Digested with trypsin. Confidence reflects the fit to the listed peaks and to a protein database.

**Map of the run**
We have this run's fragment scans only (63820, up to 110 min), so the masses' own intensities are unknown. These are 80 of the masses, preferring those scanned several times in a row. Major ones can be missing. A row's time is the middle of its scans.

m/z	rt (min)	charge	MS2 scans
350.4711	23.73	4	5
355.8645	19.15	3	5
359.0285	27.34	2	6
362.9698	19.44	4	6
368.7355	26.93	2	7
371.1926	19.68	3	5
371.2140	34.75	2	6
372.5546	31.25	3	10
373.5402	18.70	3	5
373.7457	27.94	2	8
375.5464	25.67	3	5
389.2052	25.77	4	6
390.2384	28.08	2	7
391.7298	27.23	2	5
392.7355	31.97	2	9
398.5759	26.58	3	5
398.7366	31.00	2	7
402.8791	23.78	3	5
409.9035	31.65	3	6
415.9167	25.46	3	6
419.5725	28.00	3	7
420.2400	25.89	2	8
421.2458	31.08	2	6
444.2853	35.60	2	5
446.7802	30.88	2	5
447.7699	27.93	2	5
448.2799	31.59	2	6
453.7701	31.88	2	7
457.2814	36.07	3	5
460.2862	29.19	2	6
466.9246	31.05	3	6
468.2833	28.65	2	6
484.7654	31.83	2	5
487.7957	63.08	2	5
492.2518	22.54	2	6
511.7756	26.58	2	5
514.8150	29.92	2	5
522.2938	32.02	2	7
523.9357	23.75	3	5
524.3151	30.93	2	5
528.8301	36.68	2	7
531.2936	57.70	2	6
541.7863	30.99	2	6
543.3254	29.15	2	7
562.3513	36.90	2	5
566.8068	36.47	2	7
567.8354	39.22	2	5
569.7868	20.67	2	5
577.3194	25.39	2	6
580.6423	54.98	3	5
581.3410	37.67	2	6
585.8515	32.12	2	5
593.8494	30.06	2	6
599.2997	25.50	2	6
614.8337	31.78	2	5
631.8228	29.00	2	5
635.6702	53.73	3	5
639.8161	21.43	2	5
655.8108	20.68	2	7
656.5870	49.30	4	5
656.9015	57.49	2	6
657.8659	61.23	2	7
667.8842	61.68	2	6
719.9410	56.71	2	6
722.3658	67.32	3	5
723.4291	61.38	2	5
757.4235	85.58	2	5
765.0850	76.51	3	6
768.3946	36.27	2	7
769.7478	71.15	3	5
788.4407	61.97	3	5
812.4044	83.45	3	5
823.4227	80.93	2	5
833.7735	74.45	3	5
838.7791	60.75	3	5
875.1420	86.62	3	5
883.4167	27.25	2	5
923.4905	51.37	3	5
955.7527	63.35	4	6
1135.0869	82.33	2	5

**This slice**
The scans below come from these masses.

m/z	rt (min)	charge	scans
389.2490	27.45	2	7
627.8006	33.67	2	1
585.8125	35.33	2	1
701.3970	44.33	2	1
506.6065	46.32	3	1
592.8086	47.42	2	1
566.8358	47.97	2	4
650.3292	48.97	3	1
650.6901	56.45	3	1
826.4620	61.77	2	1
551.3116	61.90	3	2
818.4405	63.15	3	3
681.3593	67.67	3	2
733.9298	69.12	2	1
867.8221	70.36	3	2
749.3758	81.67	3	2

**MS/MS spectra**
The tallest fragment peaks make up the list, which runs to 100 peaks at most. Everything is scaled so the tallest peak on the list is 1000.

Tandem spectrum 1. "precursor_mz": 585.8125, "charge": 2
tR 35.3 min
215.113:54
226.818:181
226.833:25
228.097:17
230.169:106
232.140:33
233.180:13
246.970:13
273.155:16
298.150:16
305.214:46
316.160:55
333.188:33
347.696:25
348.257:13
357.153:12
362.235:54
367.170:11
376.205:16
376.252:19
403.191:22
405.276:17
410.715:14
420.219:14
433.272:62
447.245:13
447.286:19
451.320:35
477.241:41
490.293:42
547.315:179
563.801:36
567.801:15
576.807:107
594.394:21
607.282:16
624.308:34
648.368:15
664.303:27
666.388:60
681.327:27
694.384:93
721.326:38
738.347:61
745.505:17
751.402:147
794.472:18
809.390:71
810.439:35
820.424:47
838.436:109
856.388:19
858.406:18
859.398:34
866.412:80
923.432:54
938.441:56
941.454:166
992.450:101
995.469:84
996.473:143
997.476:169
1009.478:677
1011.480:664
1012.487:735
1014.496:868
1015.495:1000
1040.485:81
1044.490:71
Sequences that fit: {"[TMTpro]-GAGGFGSTGR": "99%"}
Ions assigned: 232.140 y2, 333.188 y3, 420.219 y4, 477.241 y5, 624.308 y6, 681.327 y7, 738.347 y8, 809.390 y9, 362.235 b1, 433.272 b2, 490.293 b3, 547.315 b4, 694.384 b5, 751.402 b6, 838.436 b7, 215.113 y2-NH3, 316.160 y3-NH3, 403.191 y4-NH3, 607.282 y6-NH3, 664.303 y7-NH3, 721.326 y8-NH3, 820.424 b7-H2O, 405.276 a2, 666.388 a5, 810.439 a7, 576.807 parent-H2O^2, 305.214 cleaved tag

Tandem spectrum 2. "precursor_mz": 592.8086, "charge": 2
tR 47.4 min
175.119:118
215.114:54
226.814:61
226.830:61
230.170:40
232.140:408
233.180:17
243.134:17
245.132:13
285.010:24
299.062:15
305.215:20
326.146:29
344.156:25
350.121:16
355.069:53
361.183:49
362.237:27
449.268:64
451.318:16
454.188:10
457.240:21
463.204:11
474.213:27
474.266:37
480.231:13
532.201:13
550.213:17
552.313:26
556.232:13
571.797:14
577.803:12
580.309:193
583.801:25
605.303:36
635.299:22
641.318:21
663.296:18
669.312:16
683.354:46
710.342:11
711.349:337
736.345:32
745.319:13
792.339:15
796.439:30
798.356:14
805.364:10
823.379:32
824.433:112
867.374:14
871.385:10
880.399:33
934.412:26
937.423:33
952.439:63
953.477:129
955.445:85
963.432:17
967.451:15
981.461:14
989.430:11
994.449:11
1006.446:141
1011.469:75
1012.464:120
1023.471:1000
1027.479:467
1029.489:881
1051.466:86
Sequences that fit: {"[TMTpro]-GSMMIEGR": "99%"}
Ions assigned: 175.119 y1, 232.140 y2, 361.183 y3, 474.266 y4, 605.303 y5, 736.345 y6, 823.379 y7, 362.237 b1, 449.268 b2, 580.309 b3, 711.349 b4, 824.433 b5, 953.477 b6, 215.114 y2-NH3, 344.156 y3-NH3, 457.240 y4-NH3, 805.364 y7-H2O, 552.313 a3, 683.354 a4, 796.439 a5, 583.801 parent-H2O^2, 350.121 internal-SMM, 463.204 internal-SMMI, 305.215 cleaved tag

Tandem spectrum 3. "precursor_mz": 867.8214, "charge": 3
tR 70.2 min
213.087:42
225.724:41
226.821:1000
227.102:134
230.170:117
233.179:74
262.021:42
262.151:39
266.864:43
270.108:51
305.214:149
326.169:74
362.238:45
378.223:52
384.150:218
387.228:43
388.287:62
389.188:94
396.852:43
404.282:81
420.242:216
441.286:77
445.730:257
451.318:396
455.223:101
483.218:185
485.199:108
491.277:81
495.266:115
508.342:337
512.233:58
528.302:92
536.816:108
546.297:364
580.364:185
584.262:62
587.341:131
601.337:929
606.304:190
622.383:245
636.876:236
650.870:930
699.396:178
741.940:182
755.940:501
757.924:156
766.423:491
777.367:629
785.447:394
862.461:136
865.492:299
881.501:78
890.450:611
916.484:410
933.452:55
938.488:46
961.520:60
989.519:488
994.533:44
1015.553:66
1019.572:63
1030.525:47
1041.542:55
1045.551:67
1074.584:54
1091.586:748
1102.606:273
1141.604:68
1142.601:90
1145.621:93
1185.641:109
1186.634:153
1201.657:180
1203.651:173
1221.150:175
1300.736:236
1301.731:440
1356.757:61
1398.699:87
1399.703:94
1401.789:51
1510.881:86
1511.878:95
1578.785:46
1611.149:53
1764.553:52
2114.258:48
Sequences that fit: {"[TMTpro]-DGK[TMTpro]YEVPLPEVGEEK[TMTpro]": "99%"}
Ions assigned: 451.318 y1, 580.364 y2, 766.423 y4, 865.492 y5, 994.533 y6, 1091.586 y7, 546.297 y7^2, 1301.731 y9, 420.242 b1, 536.816 b4^2, 1201.657 b5, 601.337 b5^2, 1300.736 b6, 650.870 b6^2, 699.396 b7^2, 1510.881 b8, 755.940 b8^2, 528.302 b4-NH3^2, 326.169 internal-EVP, 512.233 internal-PEVGE, 305.214 cleaved tag, 1511.878 b8 13C

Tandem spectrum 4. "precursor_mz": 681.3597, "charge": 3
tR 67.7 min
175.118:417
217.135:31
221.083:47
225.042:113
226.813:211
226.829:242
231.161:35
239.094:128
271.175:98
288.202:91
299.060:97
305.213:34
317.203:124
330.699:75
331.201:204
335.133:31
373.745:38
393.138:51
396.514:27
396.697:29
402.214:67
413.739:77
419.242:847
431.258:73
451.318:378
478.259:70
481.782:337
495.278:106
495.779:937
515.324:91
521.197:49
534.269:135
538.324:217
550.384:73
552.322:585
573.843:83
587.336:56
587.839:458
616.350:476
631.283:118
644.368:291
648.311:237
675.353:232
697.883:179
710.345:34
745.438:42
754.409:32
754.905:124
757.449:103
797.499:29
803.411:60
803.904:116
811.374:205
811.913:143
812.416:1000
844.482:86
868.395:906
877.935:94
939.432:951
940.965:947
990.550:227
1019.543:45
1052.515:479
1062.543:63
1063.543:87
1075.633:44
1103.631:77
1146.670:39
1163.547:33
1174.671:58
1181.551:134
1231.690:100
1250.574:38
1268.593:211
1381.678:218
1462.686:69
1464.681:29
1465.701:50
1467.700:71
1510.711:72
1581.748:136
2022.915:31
Sequences that fit: {"[TMTpro]-RAELSELAGYNDMIR": "99%"}
Ions assigned: 175.118 y1, 288.202 y2, 419.242 y3, 534.269 y4, 648.311 y5, 811.374 y6, 868.395 y7, 939.432 y8, 1052.515 y9, 1181.551 y10, 1268.593 y11, 1381.678 y12, 1510.711 y13, 1581.748 y14, 231.161 b1^2, 331.201 b3^2, 431.258 b5^2, 990.550 b6, 495.779 b6^2, 1103.631 b7, 552.322 b7^2, 1174.671 b8, 587.839 b8^2, 1231.690 b9, 616.350 b9^2, 697.883 b10^2, 754.905 b11^2, 812.416 b12^2, 877.935 b13^2, 271.175 y2-NH3, 402.214 y3-NH3, 631.283 y5-NH3, 1163.547 y10-H2O, 1250.574 y11-H2O, 515.324 b2-NH3, 644.368 b3-NH3, 757.449 b4-NH3, 844.482 b5-NH3, 803.411 b12-H2O^2, 803.904 b12-NH3^2, 1075.633 a7, 1146.670 a8, 675.353 parent-H2O^3, 335.133 internal-GYN, 393.138 internal-YND, 305.213 cleaved tag

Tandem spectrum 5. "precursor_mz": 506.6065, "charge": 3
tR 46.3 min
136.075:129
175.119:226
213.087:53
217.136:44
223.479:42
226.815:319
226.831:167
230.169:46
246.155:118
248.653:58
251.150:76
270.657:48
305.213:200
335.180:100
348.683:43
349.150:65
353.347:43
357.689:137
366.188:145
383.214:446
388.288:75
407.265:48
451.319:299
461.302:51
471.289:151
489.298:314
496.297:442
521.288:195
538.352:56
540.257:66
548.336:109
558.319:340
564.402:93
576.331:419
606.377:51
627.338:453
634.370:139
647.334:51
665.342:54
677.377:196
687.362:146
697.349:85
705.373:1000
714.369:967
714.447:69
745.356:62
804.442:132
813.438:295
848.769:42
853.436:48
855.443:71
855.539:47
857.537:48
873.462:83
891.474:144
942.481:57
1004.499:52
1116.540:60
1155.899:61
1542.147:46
Sequences that fit: {"[TMTpro]-PSSEVSMIHAR": "99%"}
Ions assigned: 175.119 y1, 246.155 y2, 383.214 y3, 496.297 y4, 248.653 y4^2, 627.338 y5, 714.369 y6, 357.689 y6^2, 813.438 y7, 942.481 y8, 1116.540 y10, 489.298 b2, 576.331 b3, 705.373 b4, 804.442 b5, 891.474 b6, 366.188 y3-NH3, 697.349 y6-NH3, 348.683 y6-H2O^2, 471.289 b2-H2O, 558.319 b3-H2O, 687.362 b4-H2O, 873.462 b6-H2O, 1004.499 b7-H2O, 461.302 a2, 548.336 a3, 677.377 a4, 251.150 internal-IH, 305.213 cleaved tag

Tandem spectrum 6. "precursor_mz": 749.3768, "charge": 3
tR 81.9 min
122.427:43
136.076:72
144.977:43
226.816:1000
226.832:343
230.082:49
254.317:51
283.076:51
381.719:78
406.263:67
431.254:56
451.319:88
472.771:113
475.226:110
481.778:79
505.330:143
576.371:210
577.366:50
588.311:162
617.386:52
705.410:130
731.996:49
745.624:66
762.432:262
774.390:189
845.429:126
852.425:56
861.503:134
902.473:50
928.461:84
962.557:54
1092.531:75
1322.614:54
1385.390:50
Sequences that fit: {"[TMTpro]-TVAEGVTEYM[Oxidation]AWLNRDA": "99%"}
Ions assigned: 475.226 y4, 588.311 y5, 774.390 y6, 845.429 y7, 406.263 b1, 505.330 b2, 576.371 b3, 705.410 b4, 762.432 b5, 861.503 b6, 962.557 b7, 928.461 y8-CH4SO, 136.076 imm(Y)

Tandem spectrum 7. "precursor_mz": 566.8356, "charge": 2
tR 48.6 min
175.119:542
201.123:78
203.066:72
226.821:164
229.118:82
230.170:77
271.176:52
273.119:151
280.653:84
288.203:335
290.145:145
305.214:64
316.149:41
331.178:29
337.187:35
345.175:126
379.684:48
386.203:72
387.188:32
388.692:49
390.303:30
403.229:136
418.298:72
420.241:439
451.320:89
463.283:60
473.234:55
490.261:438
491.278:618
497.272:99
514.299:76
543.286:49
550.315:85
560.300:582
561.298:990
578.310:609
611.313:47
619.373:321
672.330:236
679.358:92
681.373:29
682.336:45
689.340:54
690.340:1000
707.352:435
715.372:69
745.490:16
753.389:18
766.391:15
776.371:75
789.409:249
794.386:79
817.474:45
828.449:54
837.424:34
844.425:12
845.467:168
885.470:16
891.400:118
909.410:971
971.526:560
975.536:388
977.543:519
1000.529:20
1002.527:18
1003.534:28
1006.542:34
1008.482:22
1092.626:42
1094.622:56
Sequences that fit: {"[TMTpro]-LSNPELR": "75%"}
Ions assigned: 175.119 y1, 288.203 y2, 514.299 y4, 715.372 y6, 418.298 b1, 619.373 b3, 845.467 b5, 271.176 y2-NH3, 497.272 y4-NH3, 611.313 y5-NH3, 390.303 a1, 817.474 a5, 305.214 cleaved tag
Probable co-eluting peptide: [TMTpro]-DASESDVEASLDR (3+), giving 290.145 y2, 403.229 y3, 490.261 y4, 491.278 b2, 561.298 y5, 578.310 b3, 690.340 y6, 707.352 b4, 789.409 y7, 794.386 b5, 909.410 b6, 1008.482 b7

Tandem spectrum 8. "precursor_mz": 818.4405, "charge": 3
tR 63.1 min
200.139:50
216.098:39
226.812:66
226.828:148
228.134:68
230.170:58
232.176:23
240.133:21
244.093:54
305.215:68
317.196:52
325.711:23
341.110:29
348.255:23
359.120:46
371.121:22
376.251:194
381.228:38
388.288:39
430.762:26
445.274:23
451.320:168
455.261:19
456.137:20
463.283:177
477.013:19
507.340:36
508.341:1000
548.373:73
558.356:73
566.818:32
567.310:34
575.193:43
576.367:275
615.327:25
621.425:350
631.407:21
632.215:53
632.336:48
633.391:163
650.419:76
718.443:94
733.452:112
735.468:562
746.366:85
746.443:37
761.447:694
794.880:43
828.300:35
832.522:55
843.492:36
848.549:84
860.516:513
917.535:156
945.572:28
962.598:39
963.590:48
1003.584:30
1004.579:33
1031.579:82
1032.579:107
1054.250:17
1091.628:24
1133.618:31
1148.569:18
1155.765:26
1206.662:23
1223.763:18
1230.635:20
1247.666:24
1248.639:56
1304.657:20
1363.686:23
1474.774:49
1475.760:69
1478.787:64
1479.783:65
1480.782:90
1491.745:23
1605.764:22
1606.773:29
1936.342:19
Sequences that fit: {"[TMTpro]-ASIGQVGN[Deamidated]TDNENINLGK[TMTpro]": "50%", "[TMTpro]-ASIGQVGNTDN[Deamidated]ENINLGK[TMTpro]": "35%"}
The peaks do not settle the modification site.
Ions assigned, taking the likeliest candidate: 451.320 y1, 508.341 y2, 621.425 y3, 735.468 y4, 848.549 y5, 962.598 y6, 1091.628 y7, 376.251 b1, 463.283 b2, 576.367 b3, 633.391 b4, 761.447 b5, 860.516 b6, 917.535 b7, 1133.618 b9, 1248.639 b10, 1605.764 b13, 718.443 y4-NH3, 945.572 y6-NH3, 445.274 b2-H2O, 558.356 b3-H2O, 843.492 b6-NH3, 1230.635 b10-H2O, 348.255 a1, 548.373 a3, 733.452 a5, 832.522 a6, 200.139 internal-QV-CO, 216.098 internal-NE-CO, 228.134 internal-QV, 244.093 internal-NE, 341.110 internal-DNE-H2O, 359.120 internal-DNE, 455.261 internal-NINL, 305.215 cleaved tag, 1606.773 b13 13C

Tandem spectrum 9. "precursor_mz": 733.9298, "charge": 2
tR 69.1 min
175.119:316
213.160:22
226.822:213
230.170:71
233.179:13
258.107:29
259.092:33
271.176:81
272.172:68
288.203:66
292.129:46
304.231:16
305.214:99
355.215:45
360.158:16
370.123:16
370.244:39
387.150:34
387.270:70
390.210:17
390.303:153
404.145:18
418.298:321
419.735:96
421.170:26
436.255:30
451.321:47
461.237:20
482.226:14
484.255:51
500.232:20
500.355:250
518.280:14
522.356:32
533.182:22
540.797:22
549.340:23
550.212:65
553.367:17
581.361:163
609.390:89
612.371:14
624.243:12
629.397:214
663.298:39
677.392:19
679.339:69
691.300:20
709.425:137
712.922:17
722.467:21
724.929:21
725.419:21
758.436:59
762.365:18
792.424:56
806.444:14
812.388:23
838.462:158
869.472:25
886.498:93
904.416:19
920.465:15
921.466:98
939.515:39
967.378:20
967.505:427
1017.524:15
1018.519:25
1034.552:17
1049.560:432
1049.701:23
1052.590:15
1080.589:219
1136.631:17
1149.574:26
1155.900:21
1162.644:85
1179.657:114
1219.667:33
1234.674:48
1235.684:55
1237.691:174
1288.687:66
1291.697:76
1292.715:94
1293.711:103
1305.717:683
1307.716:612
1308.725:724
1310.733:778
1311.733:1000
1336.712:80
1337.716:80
Sequences that fit: {"[TMTpro]-IYQEEIVLR": "99%"}
Ions assigned: 175.119 y1, 288.203 y2, 387.270 y3, 500.355 y4, 629.397 y5, 758.436 y6, 886.498 y7, 1049.560 y8, 418.298 b1, 581.361 b2, 709.425 b3, 838.462 b4, 967.505 b5, 1080.589 b6, 1179.657 b7, 271.176 y2-NH3, 370.244 y3-NH3, 612.371 y5-NH3, 869.472 y7-NH3, 390.303 a1, 553.367 a2, 939.515 a5, 1052.590 a6, 724.929 parent-H2O^2, 725.419 parent-NH3^2, 387.150 internal-QEE, 421.170 internal-YQE, 500.232 internal-QEEI, 550.212 internal-YQEE, 305.214 cleaved tag

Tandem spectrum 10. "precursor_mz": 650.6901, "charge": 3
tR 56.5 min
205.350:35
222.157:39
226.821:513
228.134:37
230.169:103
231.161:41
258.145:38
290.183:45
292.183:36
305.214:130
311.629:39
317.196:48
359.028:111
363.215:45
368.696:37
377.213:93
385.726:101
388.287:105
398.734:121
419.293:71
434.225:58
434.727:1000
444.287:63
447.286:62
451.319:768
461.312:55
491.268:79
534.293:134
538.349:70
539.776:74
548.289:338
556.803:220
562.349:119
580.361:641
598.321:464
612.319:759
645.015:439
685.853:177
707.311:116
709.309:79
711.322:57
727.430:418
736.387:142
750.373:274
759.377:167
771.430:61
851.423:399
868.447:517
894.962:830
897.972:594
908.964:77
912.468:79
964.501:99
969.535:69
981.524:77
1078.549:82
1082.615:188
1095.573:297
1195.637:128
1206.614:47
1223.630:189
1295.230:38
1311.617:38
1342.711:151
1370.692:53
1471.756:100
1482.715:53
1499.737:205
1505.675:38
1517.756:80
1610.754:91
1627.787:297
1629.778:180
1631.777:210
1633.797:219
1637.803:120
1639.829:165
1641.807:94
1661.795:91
Sequences that fit: {"[TMTpro]-RYEDLNQFEK[TMTpro]": "99%"}
Ions assigned: 451.319 y1, 580.361 y2, 727.430 y3, 969.535 y5, 1082.615 y6, 461.312 b1, 231.161 b1^2, 377.213 b3^2, 868.447 b4, 434.727 b4^2, 981.524 b5, 491.268 b5^2, 1095.573 b6, 548.289 b6^2, 1223.630 b7, 612.319 b7^2, 1370.692 b8, 685.853 b8^2, 1499.737 b9, 750.373 b9^2, 562.349 y2-H2O, 736.387 b3-NH3, 368.696 b3-NH3^2, 851.423 b4-NH3, 964.501 b5-NH3, 1078.549 b6-NH3, 539.776 b6-NH3^2, 1206.614 b7-NH3, 1482.715 b9-NH3, 1195.637 a7, 1342.711 a8, 645.015 parent-NH3^3, 228.134 internal-LN, 305.214 cleaved tag

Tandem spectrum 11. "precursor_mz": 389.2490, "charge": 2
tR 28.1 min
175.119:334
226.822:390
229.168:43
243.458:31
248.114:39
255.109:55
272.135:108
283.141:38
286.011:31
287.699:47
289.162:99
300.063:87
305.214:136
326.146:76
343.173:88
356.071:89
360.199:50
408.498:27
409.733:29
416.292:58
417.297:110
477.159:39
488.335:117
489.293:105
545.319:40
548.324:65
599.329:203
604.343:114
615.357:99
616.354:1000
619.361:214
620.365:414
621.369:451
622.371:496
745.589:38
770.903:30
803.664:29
Sequences that fit: unassigned

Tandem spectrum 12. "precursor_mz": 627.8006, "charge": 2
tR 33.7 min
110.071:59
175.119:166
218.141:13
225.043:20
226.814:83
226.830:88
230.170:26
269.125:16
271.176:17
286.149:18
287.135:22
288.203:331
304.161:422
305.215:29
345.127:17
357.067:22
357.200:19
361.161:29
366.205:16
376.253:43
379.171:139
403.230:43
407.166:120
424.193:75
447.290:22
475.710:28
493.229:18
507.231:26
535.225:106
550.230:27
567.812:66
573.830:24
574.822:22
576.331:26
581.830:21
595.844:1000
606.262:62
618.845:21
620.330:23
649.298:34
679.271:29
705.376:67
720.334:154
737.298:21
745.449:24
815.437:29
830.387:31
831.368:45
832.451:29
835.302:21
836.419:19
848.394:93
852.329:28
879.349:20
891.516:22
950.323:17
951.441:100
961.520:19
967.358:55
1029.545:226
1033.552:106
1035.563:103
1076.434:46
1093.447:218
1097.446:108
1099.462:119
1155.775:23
Sequences that fit: {"[TMTpro]-AAEEMDER": "99%"}
Ions assigned: 175.119 y1, 304.161 y2, 550.230 y4, 679.271 y5, 879.349 y7, 376.253 b1, 447.290 b2, 576.331 b3, 705.376 b4, 836.419 b5, 951.441 b6, 286.149 y2-H2O, 287.135 y2-NH3, 305.215 cleaved tag

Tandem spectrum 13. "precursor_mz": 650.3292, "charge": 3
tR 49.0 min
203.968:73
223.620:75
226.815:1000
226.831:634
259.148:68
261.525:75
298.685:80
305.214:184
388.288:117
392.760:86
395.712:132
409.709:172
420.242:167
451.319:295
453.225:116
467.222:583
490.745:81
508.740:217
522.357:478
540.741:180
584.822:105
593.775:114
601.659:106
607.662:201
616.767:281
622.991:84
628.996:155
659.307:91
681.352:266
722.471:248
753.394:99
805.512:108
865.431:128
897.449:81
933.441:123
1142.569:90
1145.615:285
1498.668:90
Sequences that fit: {"[TMTpro]-DFGGHDM[Oxidation]M[Oxidation]SLAK[TMTpro]": "99%"}
Ions assigned: 451.319 y1, 522.357 y2, 722.471 y4, 420.242 b1, 681.352 b4, 409.709 b5^2, 933.441 b6, 467.222 b6^2, 540.741 b7^2, 1498.668 b11, 805.512 y5-CH4SO, 628.996 parent-CH4SO^3, 305.214 cleaved tag

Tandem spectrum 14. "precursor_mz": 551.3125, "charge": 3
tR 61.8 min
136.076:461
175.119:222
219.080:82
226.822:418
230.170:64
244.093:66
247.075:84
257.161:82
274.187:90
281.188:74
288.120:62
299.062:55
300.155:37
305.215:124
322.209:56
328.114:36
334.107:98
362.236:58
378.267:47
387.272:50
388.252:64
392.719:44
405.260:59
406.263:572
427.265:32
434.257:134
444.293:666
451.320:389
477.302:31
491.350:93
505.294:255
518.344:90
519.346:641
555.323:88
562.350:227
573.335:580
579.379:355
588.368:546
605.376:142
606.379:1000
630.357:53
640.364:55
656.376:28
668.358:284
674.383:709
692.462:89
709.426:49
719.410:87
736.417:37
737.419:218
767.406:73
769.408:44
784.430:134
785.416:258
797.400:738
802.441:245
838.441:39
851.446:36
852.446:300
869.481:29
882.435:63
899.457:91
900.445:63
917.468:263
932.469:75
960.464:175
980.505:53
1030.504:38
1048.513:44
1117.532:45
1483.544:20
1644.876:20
Sequences that fit: {"[TMTpro]-EAYEYLQK[TMTpro]": "99%"}
Ions assigned: 451.320 y1, 579.379 y2, 692.462 y3, 434.257 b1, 505.294 b2, 668.358 b3, 797.400 b4, 960.464 b5, 562.350 y2-NH3, 406.263 a1, 477.302 a2, 640.364 a3, 769.408 a4, 932.469 a5, 136.076 imm(Y), 305.215 cleaved tag

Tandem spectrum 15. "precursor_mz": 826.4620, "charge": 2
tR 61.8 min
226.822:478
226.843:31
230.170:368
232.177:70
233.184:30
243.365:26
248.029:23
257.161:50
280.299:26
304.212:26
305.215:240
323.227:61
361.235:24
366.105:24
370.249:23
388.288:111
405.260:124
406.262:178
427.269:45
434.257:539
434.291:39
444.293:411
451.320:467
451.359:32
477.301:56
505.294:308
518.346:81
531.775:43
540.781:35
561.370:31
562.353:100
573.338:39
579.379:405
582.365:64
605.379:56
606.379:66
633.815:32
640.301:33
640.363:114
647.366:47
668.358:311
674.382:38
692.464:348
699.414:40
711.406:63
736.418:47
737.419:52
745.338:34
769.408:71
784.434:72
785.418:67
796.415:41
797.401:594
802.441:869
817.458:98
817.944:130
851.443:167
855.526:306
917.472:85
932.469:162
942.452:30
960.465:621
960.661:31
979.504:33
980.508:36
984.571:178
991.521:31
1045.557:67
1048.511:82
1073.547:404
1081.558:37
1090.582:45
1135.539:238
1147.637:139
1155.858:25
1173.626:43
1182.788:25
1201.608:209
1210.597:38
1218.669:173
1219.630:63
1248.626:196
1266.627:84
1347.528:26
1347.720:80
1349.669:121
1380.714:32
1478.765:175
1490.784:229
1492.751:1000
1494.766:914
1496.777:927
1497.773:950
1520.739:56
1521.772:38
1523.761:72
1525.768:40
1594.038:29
The same neutral mass as scan 14, at another charge and at about the same time. The peaks in common include that scan's b1, b2, b3, b4, b5, y1, y2 and y3.
Sequences that fit: {"[TMTpro]-EAYEYLQK[TMTpro]": "99%"}
Ions assigned: 451.320 y1, 579.379 y2, 692.464 y3, 855.526 y4, 984.571 y5, 1147.637 y6, 1218.669 y7, 434.257 b1, 505.294 b2, 668.358 b3, 797.401 b4, 960.465 b5, 1073.547 b6, 1201.608 b7, 434.291 y1-NH3, 561.370 y2-H2O, 562.353 y2-NH3, 942.452 b5-H2O, 406.262 a1, 477.301 a2, 640.363 a3, 769.408 a4, 932.469 a5, 1045.557 a6, 817.458 parent-H2O^2, 817.944 parent-NH3^2, 305.215 cleaved tag
Probable co-eluting peptide: [TMTpro]-TISMDQTEGLVR (2+), giving 444.293 y4, 573.338 y5, 606.379 b3, 674.382 y6, 737.419 b4, 802.441 y7, 917.472 y8, 980.508 b6, 1048.511 y9, 1081.558 b7, 1135.539 y10, 1210.597 b8, 1248.626 y11

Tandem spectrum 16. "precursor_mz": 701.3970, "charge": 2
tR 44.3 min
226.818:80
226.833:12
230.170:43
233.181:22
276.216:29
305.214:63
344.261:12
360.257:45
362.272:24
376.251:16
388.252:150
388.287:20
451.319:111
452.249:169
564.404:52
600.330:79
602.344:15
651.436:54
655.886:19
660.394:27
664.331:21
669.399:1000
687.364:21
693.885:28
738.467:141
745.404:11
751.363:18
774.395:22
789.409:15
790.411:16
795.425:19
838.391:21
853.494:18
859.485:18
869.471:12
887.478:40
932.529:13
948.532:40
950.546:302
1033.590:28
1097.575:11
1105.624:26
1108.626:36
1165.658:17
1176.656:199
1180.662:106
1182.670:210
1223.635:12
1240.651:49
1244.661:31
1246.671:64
Sequences that fit: {"[TMTpro]-M[Oxidation]PDSSLK[TMTpro]": "99%"}
Ions assigned: 451.319 y1, 564.404 y2, 651.436 y3, 738.467 y4, 853.494 y5, 950.546 y6, 452.249 b1, 664.331 b3, 751.363 b4, 838.391 b5, 932.529 y6-H2O, 600.330 b3-CH4SO, 687.364 b4-CH4SO, 774.395 b5-CH4SO, 887.478 b6-CH4SO, 669.399 parent-CH4SO^2, 305.214 cleaved tag

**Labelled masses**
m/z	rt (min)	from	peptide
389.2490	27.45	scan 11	unknown
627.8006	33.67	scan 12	[TMTpro]-AAEEMDER
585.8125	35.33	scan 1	[TMTpro]-GAGGFGSTGR
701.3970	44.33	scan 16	[TMTpro]-M[Oxidation]PDSSLK[TMTpro]
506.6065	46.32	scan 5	[TMTpro]-PSSEVSMIHAR
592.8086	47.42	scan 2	[TMTpro]-GSMMIEGR
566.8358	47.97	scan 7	[TMTpro]-LSNPELR (uncertain)
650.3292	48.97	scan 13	[TMTpro]-DFGGHDM[Oxidation]M[Oxidation]SLAK[TMTpro]
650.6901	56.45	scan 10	[TMTpro]-RYEDLNQFEK[TMTpro]
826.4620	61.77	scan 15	[TMTpro]-EAYEYLQK[TMTpro]
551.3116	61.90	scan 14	[TMTpro]-EAYEYLQK[TMTpro]
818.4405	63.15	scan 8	[TMTpro]-ASIGQVGN[Deamidated]TDNENINLGK[TMTpro] (site uncertain)
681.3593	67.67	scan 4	[TMTpro]-RAELSELAGYNDMIR
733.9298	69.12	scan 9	[TMTpro]-IYQEEIVLR
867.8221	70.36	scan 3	[TMTpro]-DGK[TMTpro]YEVPLPEVGEEK[TMTpro]
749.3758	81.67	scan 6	[TMTpro]-TVAEGVTEYM[Oxidation]AWLNRDA